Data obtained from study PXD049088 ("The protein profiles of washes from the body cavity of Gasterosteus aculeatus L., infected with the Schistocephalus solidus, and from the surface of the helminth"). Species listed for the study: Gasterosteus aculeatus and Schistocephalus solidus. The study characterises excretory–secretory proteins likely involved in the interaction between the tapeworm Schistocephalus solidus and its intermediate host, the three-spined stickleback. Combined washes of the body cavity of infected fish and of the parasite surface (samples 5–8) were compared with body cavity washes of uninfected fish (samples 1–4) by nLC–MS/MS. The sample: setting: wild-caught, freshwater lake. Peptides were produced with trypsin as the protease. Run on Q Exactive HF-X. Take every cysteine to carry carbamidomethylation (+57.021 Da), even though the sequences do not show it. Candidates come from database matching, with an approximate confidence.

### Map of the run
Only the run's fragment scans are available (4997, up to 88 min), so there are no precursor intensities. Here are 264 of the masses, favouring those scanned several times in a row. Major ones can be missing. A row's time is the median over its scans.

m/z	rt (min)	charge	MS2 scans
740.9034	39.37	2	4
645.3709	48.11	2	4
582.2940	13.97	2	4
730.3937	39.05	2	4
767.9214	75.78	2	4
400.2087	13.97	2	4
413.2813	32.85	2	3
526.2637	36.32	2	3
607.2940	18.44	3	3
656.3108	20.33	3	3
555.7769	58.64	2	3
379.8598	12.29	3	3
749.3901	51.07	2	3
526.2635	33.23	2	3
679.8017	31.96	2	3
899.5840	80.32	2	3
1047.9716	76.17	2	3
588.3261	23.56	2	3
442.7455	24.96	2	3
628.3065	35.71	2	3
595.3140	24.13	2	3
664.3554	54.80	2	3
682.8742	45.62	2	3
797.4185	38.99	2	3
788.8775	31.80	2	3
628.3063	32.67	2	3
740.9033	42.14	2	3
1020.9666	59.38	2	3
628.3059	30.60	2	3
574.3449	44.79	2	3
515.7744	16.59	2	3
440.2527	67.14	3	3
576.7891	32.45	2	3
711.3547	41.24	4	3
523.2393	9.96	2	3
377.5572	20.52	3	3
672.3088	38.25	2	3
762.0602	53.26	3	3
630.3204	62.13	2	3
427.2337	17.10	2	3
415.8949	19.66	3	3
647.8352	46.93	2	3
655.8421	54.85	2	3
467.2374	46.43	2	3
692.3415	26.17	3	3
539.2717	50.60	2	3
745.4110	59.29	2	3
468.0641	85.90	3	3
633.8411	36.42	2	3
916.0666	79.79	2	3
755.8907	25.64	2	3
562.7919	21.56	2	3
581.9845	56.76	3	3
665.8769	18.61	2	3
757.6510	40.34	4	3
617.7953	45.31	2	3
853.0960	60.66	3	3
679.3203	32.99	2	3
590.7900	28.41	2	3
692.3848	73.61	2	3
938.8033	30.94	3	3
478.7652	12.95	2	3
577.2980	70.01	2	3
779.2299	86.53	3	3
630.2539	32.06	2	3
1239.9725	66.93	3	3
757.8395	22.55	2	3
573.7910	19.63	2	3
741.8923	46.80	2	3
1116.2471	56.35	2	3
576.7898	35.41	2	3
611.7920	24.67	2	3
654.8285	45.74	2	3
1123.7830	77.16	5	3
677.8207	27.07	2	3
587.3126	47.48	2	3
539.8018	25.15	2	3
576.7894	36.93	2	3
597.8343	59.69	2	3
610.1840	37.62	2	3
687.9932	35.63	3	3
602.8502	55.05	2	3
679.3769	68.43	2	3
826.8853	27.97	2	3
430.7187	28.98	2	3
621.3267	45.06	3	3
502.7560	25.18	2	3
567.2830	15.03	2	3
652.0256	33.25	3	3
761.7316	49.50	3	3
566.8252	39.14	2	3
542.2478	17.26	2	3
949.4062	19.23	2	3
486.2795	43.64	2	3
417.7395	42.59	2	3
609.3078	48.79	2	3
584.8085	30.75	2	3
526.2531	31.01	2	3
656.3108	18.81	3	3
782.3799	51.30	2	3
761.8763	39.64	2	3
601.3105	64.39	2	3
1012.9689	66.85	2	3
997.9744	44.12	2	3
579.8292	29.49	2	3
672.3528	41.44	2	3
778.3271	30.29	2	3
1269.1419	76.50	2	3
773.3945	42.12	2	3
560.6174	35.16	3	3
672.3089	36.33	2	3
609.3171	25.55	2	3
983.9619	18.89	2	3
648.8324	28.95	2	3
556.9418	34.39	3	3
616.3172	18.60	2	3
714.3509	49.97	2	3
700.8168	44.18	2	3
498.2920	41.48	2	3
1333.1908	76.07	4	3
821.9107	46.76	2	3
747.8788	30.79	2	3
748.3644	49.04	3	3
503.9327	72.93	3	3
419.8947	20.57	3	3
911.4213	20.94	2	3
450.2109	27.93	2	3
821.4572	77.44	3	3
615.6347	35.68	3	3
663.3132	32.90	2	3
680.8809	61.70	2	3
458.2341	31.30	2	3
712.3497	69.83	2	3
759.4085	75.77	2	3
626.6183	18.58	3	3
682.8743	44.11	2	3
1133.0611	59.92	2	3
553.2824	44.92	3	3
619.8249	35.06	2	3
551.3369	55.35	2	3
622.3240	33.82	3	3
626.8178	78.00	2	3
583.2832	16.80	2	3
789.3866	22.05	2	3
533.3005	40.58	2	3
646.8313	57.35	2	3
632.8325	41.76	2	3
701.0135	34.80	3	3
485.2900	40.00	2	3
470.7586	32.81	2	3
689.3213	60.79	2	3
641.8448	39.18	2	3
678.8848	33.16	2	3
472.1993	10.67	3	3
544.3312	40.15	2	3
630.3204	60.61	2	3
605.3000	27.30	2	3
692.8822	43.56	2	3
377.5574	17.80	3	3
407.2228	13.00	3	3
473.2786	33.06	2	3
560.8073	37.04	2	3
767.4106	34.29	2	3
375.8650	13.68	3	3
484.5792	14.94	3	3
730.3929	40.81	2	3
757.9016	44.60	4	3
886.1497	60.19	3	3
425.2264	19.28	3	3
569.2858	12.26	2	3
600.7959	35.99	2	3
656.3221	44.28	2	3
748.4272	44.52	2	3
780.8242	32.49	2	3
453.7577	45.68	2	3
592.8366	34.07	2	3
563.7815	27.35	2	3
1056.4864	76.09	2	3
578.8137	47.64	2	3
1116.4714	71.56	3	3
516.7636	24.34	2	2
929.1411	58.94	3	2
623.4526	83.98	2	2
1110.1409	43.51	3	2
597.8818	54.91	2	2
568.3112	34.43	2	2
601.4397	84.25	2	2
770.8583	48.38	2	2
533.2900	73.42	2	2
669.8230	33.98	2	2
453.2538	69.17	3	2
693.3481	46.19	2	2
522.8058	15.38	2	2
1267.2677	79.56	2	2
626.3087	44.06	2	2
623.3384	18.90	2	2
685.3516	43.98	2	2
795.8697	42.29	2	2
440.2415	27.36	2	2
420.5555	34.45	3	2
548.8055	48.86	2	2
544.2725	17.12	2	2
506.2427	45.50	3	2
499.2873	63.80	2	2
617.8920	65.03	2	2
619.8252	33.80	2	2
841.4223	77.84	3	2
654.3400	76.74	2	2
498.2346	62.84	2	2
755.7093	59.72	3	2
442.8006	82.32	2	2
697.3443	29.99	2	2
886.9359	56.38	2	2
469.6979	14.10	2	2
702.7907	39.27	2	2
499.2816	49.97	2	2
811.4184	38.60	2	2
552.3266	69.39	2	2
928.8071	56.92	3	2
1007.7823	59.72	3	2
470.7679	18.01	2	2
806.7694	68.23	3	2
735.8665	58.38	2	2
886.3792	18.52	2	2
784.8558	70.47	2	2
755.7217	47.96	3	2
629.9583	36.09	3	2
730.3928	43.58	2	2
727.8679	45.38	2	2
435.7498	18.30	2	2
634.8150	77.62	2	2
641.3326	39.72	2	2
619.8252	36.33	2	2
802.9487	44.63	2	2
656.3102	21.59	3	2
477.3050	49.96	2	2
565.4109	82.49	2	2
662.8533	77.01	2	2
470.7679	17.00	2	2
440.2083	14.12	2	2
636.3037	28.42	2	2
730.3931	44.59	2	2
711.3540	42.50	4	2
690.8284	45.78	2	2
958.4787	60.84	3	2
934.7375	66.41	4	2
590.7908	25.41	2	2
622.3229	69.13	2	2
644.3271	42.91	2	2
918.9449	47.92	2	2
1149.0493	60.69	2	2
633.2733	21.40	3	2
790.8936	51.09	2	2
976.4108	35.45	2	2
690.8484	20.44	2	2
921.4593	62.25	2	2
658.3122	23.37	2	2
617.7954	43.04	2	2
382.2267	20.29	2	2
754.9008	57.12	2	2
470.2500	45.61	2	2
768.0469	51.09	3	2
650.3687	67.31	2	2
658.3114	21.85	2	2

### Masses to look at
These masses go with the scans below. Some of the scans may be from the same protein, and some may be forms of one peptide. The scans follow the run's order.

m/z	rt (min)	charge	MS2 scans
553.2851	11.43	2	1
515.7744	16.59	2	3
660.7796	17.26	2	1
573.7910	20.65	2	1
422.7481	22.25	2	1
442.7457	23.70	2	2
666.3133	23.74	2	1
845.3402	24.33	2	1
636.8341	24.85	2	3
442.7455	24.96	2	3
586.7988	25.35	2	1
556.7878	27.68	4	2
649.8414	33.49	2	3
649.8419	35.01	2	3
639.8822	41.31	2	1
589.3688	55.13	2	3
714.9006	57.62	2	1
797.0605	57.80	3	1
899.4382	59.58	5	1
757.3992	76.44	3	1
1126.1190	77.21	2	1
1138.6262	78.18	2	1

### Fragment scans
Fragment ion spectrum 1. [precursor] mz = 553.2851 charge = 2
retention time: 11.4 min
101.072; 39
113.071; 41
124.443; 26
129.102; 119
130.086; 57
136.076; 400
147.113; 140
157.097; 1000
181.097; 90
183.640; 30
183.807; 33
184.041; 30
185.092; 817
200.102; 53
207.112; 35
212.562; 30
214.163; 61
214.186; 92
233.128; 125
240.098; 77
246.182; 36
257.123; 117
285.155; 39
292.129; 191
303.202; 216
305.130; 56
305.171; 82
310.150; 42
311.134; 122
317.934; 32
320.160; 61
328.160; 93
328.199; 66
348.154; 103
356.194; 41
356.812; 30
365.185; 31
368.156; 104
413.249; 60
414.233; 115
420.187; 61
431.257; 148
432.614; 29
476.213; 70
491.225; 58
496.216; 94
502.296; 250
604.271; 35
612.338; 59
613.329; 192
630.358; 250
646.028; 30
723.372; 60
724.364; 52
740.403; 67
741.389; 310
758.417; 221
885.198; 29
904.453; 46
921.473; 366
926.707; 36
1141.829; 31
What each peak is:
  147.113 y1+ +K
  246.182 y2+ +V
  303.202 y3+ +G
  431.257 y4+ +Q
  502.296 y5+ +A
  630.358 y6+ +Q
  758.417 y7+ +Q
  921.473 y8+ +Y
  185.092 b2+ +[Delta:H(2)C(2)]-SA
  348.154 b3+ +Y
  476.213 b4+ +Q
  604.271 b5+ +Q
  129.102 y1-H2O+
  130.086 y1-NH3+
  413.249 y4-H2O+
  414.233 y4-NH3+
  613.329 y6-NH3+
  741.389 y7-NH3+
  904.453 y8-NH3+
  157.097 a2+
  320.160 a3+
  200.102 int. QA
  257.123 int. QQ
  285.155 int. QGV
  292.129 int. YQ
  328.160 int. QQA
  356.194 int. AQGV
  420.187 int. YQQ
  491.225 int. AYQQ
  101.072 imm Q
  136.076 imm Y
Candidate sequences:
#1 [Delta:H(2)C(2)]-SAYQQAQGVK (fair, 80%)
#2 another sequence or form (speculative, 20%)
Protein: Apolipoprotein A-Ib (G3NRN8), if the peptide is right

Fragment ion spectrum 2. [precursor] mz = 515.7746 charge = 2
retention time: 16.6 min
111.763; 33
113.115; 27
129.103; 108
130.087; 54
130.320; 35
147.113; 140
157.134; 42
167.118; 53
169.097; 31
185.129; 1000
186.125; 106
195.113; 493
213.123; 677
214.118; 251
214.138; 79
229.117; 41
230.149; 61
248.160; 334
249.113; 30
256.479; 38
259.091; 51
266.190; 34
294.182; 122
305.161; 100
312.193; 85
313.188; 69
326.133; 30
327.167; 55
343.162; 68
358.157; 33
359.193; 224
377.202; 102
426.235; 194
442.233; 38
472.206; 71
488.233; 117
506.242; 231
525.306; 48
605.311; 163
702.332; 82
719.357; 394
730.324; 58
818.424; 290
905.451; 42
What each peak is:
  147.113 y1+ +K
  248.160 y2+ +T
  377.202 y3+ +E
  506.242 y4+ +E
  605.311 y5+ +V
  719.357 y6+ +N
  818.424 y7+ +V
  905.451 y8+ +S
  213.123 b2+ +[Delta:H(2)C(2)]-VS
  312.193 b3+ +V
  426.235 b4+ +N
  525.306 b5+ +V
  129.103 y1-H2O+
  130.087 y1-NH3+
  230.149 y2-H2O+
  359.193 y3-H2O+
  488.233 y4-H2O+
  702.332 y6-NH3+
  195.113 b2-H2O+
  294.182 b3-H2O+
  185.129 a2+
  186.125 int. VN-CO
  214.118 int. VN
  229.117 int. VE
  259.091 int. EE
  313.188 int. VNV
  343.162 int. NVE
  442.233 int. VNVE
  472.206 int. NVEE
Candidate sequences:
#1 [Delta:H(2)C(2)]-VSVNVEETK (good, 90%)
Protein: Apolipoprotein A-Ib (G3NRN8)

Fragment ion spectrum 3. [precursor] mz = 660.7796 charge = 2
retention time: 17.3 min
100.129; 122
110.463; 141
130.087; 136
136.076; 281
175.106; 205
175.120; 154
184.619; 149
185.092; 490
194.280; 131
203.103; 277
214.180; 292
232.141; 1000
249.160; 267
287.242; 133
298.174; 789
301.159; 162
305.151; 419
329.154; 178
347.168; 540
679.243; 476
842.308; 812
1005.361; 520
What each peak is:
  175.120 y1+ +R
  232.141 y2+ +G
  347.168 y3+ +N[Deamidated]
  679.243 y6+ +GCD
  842.308 y7+ +Y
  1005.361 y8+ +Y
  203.103 b2+ +TT
  329.154 y3-H2O+
  185.092 b2-H2O+
  298.174 b3-H2O+
  175.106 a2+
  136.076 imm Y
Candidate sequences:
#1 TTLYYGCDN[Deamidated]GR (firm, 99%)
Protein: Sushi domain-containing protein (G3PUF6)

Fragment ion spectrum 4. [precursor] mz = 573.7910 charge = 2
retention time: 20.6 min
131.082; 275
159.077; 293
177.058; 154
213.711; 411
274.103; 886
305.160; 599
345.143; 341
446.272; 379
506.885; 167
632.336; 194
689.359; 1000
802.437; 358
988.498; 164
What each peak is:
  446.272 y4+
  632.336 y6+ +AD
  689.359 y7+ +G
  802.437 y8+ +I
  988.498 y10+ +DA
  159.077 b2+ +SA
  274.103 b3+ +D
  345.143 b4+ +A
  131.082 a2+
Candidate sequences:
#1 SADAIGADALSR (firm, 99%)
Protein: Hemoglobin, alpha embryonic 5 (G3PNE8) (or a close relative)

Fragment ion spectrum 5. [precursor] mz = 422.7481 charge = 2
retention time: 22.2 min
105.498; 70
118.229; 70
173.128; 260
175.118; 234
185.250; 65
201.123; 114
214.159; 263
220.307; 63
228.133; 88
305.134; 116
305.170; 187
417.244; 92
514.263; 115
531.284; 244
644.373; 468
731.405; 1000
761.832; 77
What each peak is:
  175.118 y1+ +R
  417.244 y3+ +LE
  531.284 y4+ +N
  644.373 y5+ +L
  731.405 y6+ +S
  201.123 b2+ +IS
  514.263 y4-NH3+
  173.128 a2+
  228.133 int. LN
Candidate sequences:
#1 ISLNLER (firm, 98%)
Protein: Complement component c3a, duplicate 5 (A0AAQ4QJB6)

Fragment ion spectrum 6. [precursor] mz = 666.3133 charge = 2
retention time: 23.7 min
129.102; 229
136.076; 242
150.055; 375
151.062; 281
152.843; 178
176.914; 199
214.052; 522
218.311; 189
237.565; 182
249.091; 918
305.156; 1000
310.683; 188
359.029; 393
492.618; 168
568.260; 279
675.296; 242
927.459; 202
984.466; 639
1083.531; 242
What each peak is:
  568.260 y4+
  927.459 y7+ +PYV
  984.466 y8+ +G
  1083.531 y9+ +V
  249.091 b2+ +TM[Oxidation]
  129.102 y1-H2O+
  136.076 imm Y
Candidate sequences:
#1 TM[Oxidation]VGPYVEEYK (good, 90%)
Protein: Apolipoprotein A-Ib (G3NRN8)

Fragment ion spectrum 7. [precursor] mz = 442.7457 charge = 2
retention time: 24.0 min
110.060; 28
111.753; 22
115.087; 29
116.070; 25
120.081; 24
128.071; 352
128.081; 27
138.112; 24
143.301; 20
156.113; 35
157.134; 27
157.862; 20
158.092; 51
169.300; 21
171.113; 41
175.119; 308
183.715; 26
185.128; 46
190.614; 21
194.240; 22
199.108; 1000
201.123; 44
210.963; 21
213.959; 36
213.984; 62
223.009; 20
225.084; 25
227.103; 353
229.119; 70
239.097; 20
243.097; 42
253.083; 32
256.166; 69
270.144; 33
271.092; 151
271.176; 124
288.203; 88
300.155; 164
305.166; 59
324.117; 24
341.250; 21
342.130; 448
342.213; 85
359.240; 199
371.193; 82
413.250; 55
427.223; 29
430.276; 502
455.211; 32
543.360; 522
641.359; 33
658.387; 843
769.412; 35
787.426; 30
What each peak is:
  175.119 y1+ +R
  288.203 y2+ +L
  359.240 y3+ +A
  430.276 y4+ +A
  543.360 y5+ +L
  658.387 y6+ +D
  787.426 y7+ +E
  227.103 b2+ +[Delta:H(2)C(2)]-AE
  342.130 b3+ +D
  455.211 b4+ +L
  158.092 y1-NH3+
  271.176 y2-NH3+
  342.213 y3-NH3+
  413.250 y4-NH3+
  641.359 y6-NH3+
  769.412 y7-H2O+
  324.117 b3-H2O+
  199.108 a2+
  157.134 int. LA-CO
  185.128 int. LA
  201.123 int. DL-CO
  229.119 int. DL
  256.166 int. LAA
  300.155 int. DLA
  371.193 int. DLAA
Candidate sequences:
#1 [Delta:H(2)C(2)]-AEDLAALR (good, 85%)
#2 another sequence or form (speculative, 15%)
Protein: Apolipoprotein A-Ib (G3NRN8)

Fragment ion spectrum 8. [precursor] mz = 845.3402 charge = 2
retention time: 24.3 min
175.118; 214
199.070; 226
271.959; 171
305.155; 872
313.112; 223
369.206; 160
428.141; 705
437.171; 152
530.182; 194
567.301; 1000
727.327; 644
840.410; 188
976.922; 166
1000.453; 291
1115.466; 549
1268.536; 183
What each peak is:
  175.118 y1+ +R
  567.301 y5+
  727.327 y6+ +C
  840.410 y7+ +L
  1000.453 y8+ +C
  1115.466 y9+ +D
  199.070 b2+ +[Delta:H(2)C(2)]-DG
  313.112 b3+ +N
  428.141 b4+ +D
Candidate sequences:
#1 [Delta:H(2)C(2)]-DGNDFDCLCPTGHR (good, 90%)
Protein: trypsin (G3NHR1)

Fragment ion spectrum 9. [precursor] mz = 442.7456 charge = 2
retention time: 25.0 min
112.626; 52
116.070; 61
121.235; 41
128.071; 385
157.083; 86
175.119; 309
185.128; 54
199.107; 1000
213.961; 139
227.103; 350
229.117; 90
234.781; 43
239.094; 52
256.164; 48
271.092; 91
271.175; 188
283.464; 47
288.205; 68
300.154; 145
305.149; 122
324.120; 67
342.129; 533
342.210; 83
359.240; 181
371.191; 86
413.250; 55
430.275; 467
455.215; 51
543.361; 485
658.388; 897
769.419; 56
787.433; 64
Same precursor as scan 7. The peaks in common include scan 7's b4+, y1+, y2+, y3+, y4+, y5+, y6+ and y7+.
What each peak is:
  175.119 y1+ +R
  288.205 y2+ +L
  359.240 y3+ +A
  430.275 y4+ +A
  543.361 y5+ +L
  658.388 y6+ +D
  787.433 y7+ +E
  227.103 b2+ +[Delta:H(2)C(2)]-AE
  342.129 b3+ +D
  455.215 b4+ +L
  271.175 y2-NH3+
  342.210 y3-NH3+
  413.250 y4-NH3+
  769.419 y7-H2O+
  324.120 b3-H2O+
  199.107 a2+
  185.128 int. LA
  229.117 int. DL
  256.164 int. LAA
  300.154 int. DLA
  371.191 int. DLAA
Candidate sequences:
#1 [Delta:H(2)C(2)]-AEDLAALR (good, 90%)
Protein: Apolipoprotein A-Ib (G3NRN8)

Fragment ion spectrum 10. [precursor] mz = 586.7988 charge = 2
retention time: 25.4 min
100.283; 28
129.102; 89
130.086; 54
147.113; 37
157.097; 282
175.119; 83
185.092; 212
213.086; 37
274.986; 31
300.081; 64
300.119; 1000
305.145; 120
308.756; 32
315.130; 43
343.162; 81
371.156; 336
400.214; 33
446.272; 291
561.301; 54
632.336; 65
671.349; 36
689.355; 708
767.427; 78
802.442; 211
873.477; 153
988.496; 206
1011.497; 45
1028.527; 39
Against scan 4, the neutral mass is about 26.02 Da heavier. The peaks in common include that scan's y4+, y6+, y7+ and y8+. Shifted by that mass: that scan's b2+ to 185.092, b3+ to 300.119, b4+ to 371.156.
What each peak is:
  175.119 y1+ +R
  446.272 y4+ +ALS
  561.301 y5+ +D
  632.336 y6+ +A
  689.355 y7+ +G
  802.442 y8+ +I
  873.477 y9+ +A
  185.092 b2+ +[Delta:H(2)C(2)]-SA
  300.119 b3+ +D
  371.156 b4+ +A
  671.349 y7-H2O+
  157.097 a2+
  343.162 a4+
  315.130 int. GADA
Candidate sequences:
#1 [Delta:H(2)C(2)]-SADAIGADALSR (good, 85%)
#2 another sequence or form (speculative, 15%)
Protein: Hemoglobin, alpha embryonic 5 (G3PNE8) (or a close relative)

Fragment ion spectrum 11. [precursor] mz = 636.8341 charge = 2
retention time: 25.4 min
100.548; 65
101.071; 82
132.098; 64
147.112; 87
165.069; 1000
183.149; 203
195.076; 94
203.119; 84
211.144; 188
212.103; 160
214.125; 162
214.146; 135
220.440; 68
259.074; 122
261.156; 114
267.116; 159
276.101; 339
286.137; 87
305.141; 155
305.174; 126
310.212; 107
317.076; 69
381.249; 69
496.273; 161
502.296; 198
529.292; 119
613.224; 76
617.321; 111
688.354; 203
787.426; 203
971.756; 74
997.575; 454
What each peak is:
  147.112 y1+ +K
  261.156 y2+ +N
  502.296 y4+ +LQ
  617.321 y5+ +D
  688.354 y6+ +A
  787.426 y7+ +V
  997.575 y9+ +PI
  276.101 b2+ +M[Oxidation]Q
  212.103 b2-CH4SO+
  259.074 b2-NH3+
  286.137 int. VAD
  310.212 int. PIV
  381.249 int. PIVA
  496.273 int. PIVAD
  101.071 imm Q
Candidate sequences:
#1 M[Oxidation]QPIVADLQNK (firm, 98%)
Protein: Apolipoprotein A-Ib (G3NRN8)

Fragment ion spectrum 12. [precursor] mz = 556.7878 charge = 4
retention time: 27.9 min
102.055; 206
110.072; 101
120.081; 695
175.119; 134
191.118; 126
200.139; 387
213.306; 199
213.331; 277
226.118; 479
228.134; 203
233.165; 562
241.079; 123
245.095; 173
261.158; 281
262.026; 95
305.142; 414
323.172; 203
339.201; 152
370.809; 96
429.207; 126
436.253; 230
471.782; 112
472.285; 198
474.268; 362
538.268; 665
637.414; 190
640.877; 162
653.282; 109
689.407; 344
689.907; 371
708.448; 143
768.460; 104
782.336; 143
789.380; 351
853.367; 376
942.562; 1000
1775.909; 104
What each peak is:
  175.119 y1+ +R
  637.414 y5+
  708.448 y6+ +A
  942.562 y8+ +PH
  471.782 y8++
  640.877 y11++ +PQI
  689.407 y12++ +P
  228.134 b2+ +NI
  429.207 b4+ +NS
  261.158 y4-NH3++
  200.139 a2+
  323.172 int. PPQ
  339.201 int. PQI
  436.253 int. PPQI
  102.055 imm E
  110.072 imm H
  689.907 y12++ 13C
Candidate sequences:
#1 NINSCEEPPQIPHAVIIHR (good, 90%)
Protein: Sushi domain-containing protein (G3PUF6)

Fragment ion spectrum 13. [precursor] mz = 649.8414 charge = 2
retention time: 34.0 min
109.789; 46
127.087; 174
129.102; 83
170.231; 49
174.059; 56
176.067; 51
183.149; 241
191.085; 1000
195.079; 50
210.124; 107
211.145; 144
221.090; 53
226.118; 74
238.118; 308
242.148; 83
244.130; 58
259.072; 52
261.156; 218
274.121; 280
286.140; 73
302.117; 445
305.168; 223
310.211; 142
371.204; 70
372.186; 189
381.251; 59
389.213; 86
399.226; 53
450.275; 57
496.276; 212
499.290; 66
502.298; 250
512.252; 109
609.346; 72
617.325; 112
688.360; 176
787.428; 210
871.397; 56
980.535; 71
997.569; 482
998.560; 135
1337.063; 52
Relative to scan 11, the neutral mass is about 26.01 Da heavier. Recurring here: scan 11's y2+, y4+, y5+, y6+, y7+ and y9+. Shifted by that mass: that scan's b2+ to 302.117.
What each peak is:
  261.156 y2+ +NK
  389.213 y3+ +Q
  502.298 y4+ +L
  617.325 y5+ +D
  688.360 y6+ +A
  787.428 y7+ +V
  997.569 y9+ +PI
  499.290 y9++
  174.059 b1+ +[Delta:H(2)C(2)]-M[Oxidation]
  302.117 b2+ +Q
  512.252 b4+ +PI
  129.102 y1-H2O+
  244.130 y2-NH3+
  371.204 y3-H2O+
  372.186 y3-NH3+
  980.535 y9-NH3+
  238.118 b2-CH4SO+
  274.121 a2+
  183.149 int. PI-CO
  211.145 int. PI
  226.118 int. QP
  242.148 int. LQ
  286.140 int. VAD
  310.211 int. PIV
  381.251 int. PIVA
  399.226 int. IVAD
  496.276 int. PIVAD
Candidate sequences:
#1 [Delta:H(2)C(2)]-M[Oxidation]QPIVADLQNK (good, 90%)
Protein: Apolipoprotein A-Ib (G3NRN8)

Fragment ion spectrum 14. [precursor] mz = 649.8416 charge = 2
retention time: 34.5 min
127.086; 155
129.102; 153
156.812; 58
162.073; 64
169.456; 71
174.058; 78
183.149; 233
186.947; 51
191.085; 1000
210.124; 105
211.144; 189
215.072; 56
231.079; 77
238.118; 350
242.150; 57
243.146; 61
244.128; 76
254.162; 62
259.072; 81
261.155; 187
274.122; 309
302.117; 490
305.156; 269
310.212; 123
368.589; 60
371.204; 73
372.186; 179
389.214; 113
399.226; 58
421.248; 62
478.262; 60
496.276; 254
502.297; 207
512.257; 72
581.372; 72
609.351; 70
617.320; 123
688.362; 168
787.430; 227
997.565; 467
Same precursor as scan 13. Recurring here: that scan's b4+, y2+, y3+, y4+, y5+, y6+, y7+ and y9+.
What each peak is:
  261.155 y2+ +NK
  389.214 y3+ +Q
  502.297 y4+ +L
  617.320 y5+ +D
  688.362 y6+ +A
  787.430 y7+ +V
  997.565 y9+ +PI
  174.058 b1+ +[Delta:H(2)C(2)]-M[Oxidation]
  302.117 b2+ +Q
  512.257 b4+ +PI
  129.102 y1-H2O+
  243.146 y2-H2O+
  244.128 y2-NH3+
  371.204 y3-H2O+
  372.186 y3-NH3+
  238.118 b2-CH4SO+
  274.122 a2+
  183.149 int. PI-CO
  211.144 int. PI
  242.150 int. LQ
  310.212 int. PIV
  399.226 int. IVAD
  496.276 int. PIVAD
Candidate sequences:
#1 [Delta:H(2)C(2)]-M[Oxidation]QPIVADLQNK (good, 90%)
Protein: Apolipoprotein A-Ib (G3NRN8)

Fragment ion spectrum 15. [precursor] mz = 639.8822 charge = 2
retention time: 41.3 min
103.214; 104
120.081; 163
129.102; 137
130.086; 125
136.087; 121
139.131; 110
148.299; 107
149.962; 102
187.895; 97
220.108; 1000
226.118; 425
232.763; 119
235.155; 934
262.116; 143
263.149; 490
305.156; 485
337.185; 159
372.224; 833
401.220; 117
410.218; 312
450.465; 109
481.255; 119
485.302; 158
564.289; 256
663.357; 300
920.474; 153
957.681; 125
What each peak is:
  372.224 y3+ +PQK
  485.302 y4+ +L
  263.149 b2+ +[Delta:H(2)C(2)]-VH
  410.218 b3+ +F
  481.255 b4+ +A
  129.102 y1-H2O+
  130.086 y1-NH3+
  564.289 b5-H2O+
  663.357 b6-H2O+
  235.155 a2+
  226.118 int. PQ
  120.081 imm F
Candidate sequences:
#1 [Delta:H(2)C(2)]-VHFATVILPQK (good, 90%)
Protein: Carboxylic ester hydrolase (A0AAQ4S6C3)

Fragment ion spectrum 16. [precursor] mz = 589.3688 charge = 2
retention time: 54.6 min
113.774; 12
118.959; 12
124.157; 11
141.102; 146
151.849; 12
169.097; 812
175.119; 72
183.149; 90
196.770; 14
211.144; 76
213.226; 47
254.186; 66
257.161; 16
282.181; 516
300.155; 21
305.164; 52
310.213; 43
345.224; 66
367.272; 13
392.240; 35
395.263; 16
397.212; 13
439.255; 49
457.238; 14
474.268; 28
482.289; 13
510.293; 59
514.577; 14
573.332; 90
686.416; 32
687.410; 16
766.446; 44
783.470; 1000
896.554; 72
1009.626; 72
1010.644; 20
What each peak is:
  175.119 y1+ +R
  345.224 y3+ +AV
  474.268 y4+ +E
  573.332 y5+ +V
  686.416 y6+ +I
  783.470 y7+ +P
  392.240 y7++
  896.554 y8+ +I
  1009.626 y9+ +L
  169.097 b2+ +[Delta:H(2)C(2)]-AA
  282.181 b3+ +L
  395.263 b4+ +I
  257.161 y2-NH3+
  457.238 y4-NH3+
  766.446 y7-NH3+
  141.102 a2+
  254.186 a3+
  367.272 a4+
  183.149 int. IP-CO
  211.144 int. IP
  300.155 int. VEA
  310.213 int. PIV
  439.255 int. PIVE
  510.293 int. PIVEA
Candidate sequences:
#1 [Delta:H(2)C(2)]-AALIPIVEAVR (good, 85%)
#2 another sequence or form (speculative, 15%)
Protein: Apolipoprotein A-Ib (G3NRN8)

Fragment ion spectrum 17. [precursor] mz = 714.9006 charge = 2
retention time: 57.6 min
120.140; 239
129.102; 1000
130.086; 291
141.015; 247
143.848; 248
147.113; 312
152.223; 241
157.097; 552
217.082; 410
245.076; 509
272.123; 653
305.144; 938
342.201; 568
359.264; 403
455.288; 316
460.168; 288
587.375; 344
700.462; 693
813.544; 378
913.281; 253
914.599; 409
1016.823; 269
What each peak is:
  147.113 y1+ +K
  359.264 y3+ +LV
  587.375 y5+ +EV
  700.462 y6+ +I
  813.544 y7+ +I
  914.599 y8+ +T
  157.097 b2+ +GV
  272.123 b3+ +D
  130.086 y1-NH3+
  129.102 a2+
  217.082 int. DE-CO
  245.076 int. DE
  342.201 int. IEV
  455.288 int. IIEV
  460.168 int. DENT
Candidate sequences:
#1 GVDENTIIEVLVK (firm, 99%)
Protein: Annexin (G3PCE2)

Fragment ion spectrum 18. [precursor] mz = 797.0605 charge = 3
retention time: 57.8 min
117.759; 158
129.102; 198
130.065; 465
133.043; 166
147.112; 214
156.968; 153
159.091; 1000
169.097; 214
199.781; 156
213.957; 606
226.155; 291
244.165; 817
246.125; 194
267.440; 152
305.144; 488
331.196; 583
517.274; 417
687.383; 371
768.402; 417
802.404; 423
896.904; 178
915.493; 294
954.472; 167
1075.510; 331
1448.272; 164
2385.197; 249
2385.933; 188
What each peak is:
  147.112 y1+ +K
  244.165 y2+ +P
  331.196 y3+ +S
  517.274 y4+ +W
  687.383 y6+ +GI
  802.404 y7+ +D
  915.493 y8+ +L
  1075.510 y9+ +C
  226.155 b2+ +KP
  768.402 b7+
  954.472 b8+ +W
  129.102 y1-H2O+
  169.097 int. PA
  133.043 imm C(cam)
  159.091 imm W
Candidate sequences:
#1 KPAVEGWWATSTCLDGIWSPK (firm, 99%)
Protein: Sushi domain-containing protein (G3PUF6)

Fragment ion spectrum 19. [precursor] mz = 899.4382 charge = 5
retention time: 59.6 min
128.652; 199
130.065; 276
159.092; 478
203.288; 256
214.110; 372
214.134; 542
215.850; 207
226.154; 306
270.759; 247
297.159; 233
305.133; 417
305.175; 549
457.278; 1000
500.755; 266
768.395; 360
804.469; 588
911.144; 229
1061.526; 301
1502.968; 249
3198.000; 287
What each peak is:
  457.278 y4+
  804.469 y7+ +PHI
  226.154 b2+ +KP
  768.395 b7+
  159.092 imm W
Candidate sequences:
#1 KPAVEGWWATSTCLDGIWSPKPQCIDETACIEPHIPNVK with an M+2 precursor (tentative, 60%)
#2 another sequence or form (tentative, 40%)
Protein: Sushi domain-containing protein (G3PUF6), if the peptide is right

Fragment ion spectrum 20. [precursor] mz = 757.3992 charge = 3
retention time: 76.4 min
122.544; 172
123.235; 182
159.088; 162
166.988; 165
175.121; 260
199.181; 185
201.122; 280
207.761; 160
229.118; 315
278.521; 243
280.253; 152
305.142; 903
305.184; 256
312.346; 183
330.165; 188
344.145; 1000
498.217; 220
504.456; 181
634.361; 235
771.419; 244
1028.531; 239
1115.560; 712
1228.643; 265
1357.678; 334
What each peak is:
  175.121 y1+ +R
  634.361 y5+
  771.419 y6+ +H
  1028.531 y8+ +EQ
  1115.560 y9+ +S
  1228.643 y10+ +L
  1357.678 y11+ +E
  229.118 b2+ +ID
  344.145 b3+ +D
  201.122 a2+
  330.165 int. DLT
Candidate sequences:
#1 IDDLTAGLLELSEQHAFQLR with an M+1 precursor (good, 90%)
Protein: Hemoglobin, alpha embryonic 5 (G3PNE8) (or a close relative)

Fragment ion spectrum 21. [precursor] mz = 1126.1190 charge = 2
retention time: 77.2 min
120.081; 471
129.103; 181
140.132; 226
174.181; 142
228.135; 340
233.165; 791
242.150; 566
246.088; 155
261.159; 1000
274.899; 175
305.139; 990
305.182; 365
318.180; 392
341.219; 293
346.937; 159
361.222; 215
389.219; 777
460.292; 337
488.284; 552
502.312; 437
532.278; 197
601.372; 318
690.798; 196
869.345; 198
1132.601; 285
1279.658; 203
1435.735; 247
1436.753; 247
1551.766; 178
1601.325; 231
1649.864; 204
What each peak is:
  1132.601 y10+
  1279.658 y11+ +F
  1649.864 y15+
  261.159 b2+ +IF
  502.312 b5+ +LGA
  601.372 b6+ +V
  129.103 y1-H2O+
  233.165 a2+
  228.135 int. GAV
  242.150 int. LGA
  318.180 int. FLG
  341.219 int. LGAV
  389.219 int. FLGA
  120.081 imm F
Candidate sequences:
#1 IFLGAVVDGVFLTDTAEELLK with an M+1 precursor (good, 90%)
Protein: Carboxylic ester hydrolase (A0AAQ4S6C3)

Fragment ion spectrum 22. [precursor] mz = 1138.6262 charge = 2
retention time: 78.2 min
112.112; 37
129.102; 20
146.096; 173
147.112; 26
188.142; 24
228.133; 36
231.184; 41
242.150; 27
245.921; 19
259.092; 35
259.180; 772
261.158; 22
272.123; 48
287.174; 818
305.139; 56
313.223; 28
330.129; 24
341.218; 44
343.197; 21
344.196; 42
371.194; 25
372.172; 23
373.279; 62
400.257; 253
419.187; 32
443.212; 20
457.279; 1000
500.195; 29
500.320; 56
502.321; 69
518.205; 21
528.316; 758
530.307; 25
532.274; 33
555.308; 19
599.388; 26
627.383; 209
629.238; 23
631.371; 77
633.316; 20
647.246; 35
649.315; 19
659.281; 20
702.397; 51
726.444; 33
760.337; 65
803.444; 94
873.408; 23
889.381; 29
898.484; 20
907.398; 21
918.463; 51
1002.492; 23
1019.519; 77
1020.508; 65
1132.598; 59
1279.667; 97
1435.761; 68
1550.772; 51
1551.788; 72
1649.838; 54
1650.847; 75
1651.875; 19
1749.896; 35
What each peak is:
  147.112 y1+ +K
  373.279 y3+ +LL
  502.321 y4+ +E
  631.371 y5+ +E
  702.397 y6+ +A
  803.444 y7+ +T
  918.463 y8+ +D
  1019.519 y9+ +T
  1132.598 y10+ +L
  1279.667 y11+ +F
  1435.761 y13+ +GV
  1550.772 y14+ +D
  1649.838 y15+ +V
  287.174 b2+ +[Delta:H(2)C(2)]-IF
  400.257 b3+ +L
  457.279 b4+ +G
  528.316 b5+ +A
  627.383 b6+ +V
  726.444 b7+ +V
  898.484 b9+ +DG
  129.102 y1-H2O+
  1002.492 y9-NH3+
  112.112 a1+
  259.180 a2+
  500.320 a5+
  599.388 a6+
  228.133 int. GAV
  242.150 int. LGA
  259.092 int. EE
  261.158 int. FL
  272.123 int. VDG
  330.129 int. AEE
  341.218 int. LGAV
  372.172 int. EEL
  419.187 int. DGVF
  443.212 int. AEEL
  1551.788 y14+ 13C
  1650.847 y15+ 13C
Candidate sequences:
#1 [Delta:H(2)C(2)]-IFLGAVVDGVFLTDTAEELLK (good, 90%)
Protein: Carboxylic ester hydrolase (A0AAQ4S6C3)

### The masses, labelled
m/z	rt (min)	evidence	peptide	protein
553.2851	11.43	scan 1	[Delta:H(2)C(2)]-SAYQQAQGVK (uncertain)	Apolipoprotein A-Ib (G3NRN8), if the peptide is right
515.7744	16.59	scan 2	[Delta:H(2)C(2)]-VSVNVEETK	Apolipoprotein A-Ib (G3NRN8)
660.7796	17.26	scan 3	TTLYYGCDN[Deamidated]GR	Sushi domain-containing protein (G3PUF6)
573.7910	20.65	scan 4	SADAIGADALSR	Hemoglobin, alpha embryonic 5 (G3PNE8) (or a close relative)
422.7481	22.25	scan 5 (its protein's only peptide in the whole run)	ISLNLER	Complement component c3a, duplicate 5 (A0AAQ4QJB6) (rests on one peptide)
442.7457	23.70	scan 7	[Delta:H(2)C(2)]-AEDLAALR	Apolipoprotein A-Ib (G3NRN8)
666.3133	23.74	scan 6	TM[Oxidation]VGPYVEEYK	Apolipoprotein A-Ib (G3NRN8)
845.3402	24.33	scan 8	[Delta:H(2)C(2)]-DGNDFDCLCPTGHR	trypsin (G3NHR1)
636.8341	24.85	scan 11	M[Oxidation]QPIVADLQNK	Apolipoprotein A-Ib (G3NRN8)
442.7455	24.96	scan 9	[Delta:H(2)C(2)]-AEDLAALR	Apolipoprotein A-Ib (G3NRN8)
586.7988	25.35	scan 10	[Delta:H(2)C(2)]-SADAIGADALSR	Hemoglobin, alpha embryonic 5 (G3PNE8) (or a close relative)
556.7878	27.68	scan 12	NINSCEEPPQIPHAVIIHR	Sushi domain-containing protein (G3PUF6)
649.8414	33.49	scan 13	[Delta:H(2)C(2)]-M[Oxidation]QPIVADLQNK	Apolipoprotein A-Ib (G3NRN8)
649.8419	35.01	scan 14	[Delta:H(2)C(2)]-M[Oxidation]QPIVADLQNK	Apolipoprotein A-Ib (G3NRN8)
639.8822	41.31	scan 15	[Delta:H(2)C(2)]-VHFATVILPQK	Carboxylic ester hydrolase (A0AAQ4S6C3)
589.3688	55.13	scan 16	[Delta:H(2)C(2)]-AALIPIVEAVR	Apolipoprotein A-Ib (G3NRN8)
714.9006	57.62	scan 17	GVDENTIIEVLVK	Annexin (G3PCE2)
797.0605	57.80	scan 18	KPAVEGWWATSTCLDGIWSPK	Sushi domain-containing protein (G3PUF6)
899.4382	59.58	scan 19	KPAVEGWWATSTCLDGIWSPKPQCIDETACIEPHIPNVK with an M+2 precursor (uncertain)	Sushi domain-containing protein (G3PUF6), if the peptide is right
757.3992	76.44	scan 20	IDDLTAGLLELSEQHAFQLR with an M+1 precursor	Hemoglobin, alpha embryonic 5 (G3PNE8) (or a close relative)
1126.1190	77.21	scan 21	IFLGAVVDGVFLTDTAEELLK with an M+1 precursor	Carboxylic ester hydrolase (A0AAQ4S6C3)
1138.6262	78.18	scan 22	[Delta:H(2)C(2)]-IFLGAVVDGVFLTDTAEELLK	Carboxylic ester hydrolase (A0AAQ4S6C3)

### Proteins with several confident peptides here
- Scans 2, 6, 7, 9, 11, 13, 14 and 16: 5 peptides of Apolipoprotein A-Ib (G3NRN8). These scans cover residues 161-191, 203-213 and 228-235 of its 263 residues. Scan 1 may belong here too.
- Scans 3, 12 and 18: 3 peptides of Sushi domain-containing protein (G3PUF6). These scans cover residues 99-130 and 194-212 of its 412 residues. Scan 19 may belong here too.
- Scans 4, 10 and 20: 2 peptides of Hemoglobin, alpha embryonic 5 (G3PNE8). These scans cover residues 21-32 and 75-94 of its 143 residues.
- Scans 15, 21 and 22: 2 peptides of Carboxylic ester hydrolase (A0AAQ4S6C3). These scans cover residues 344-364 and 575-585 of its 597 residues.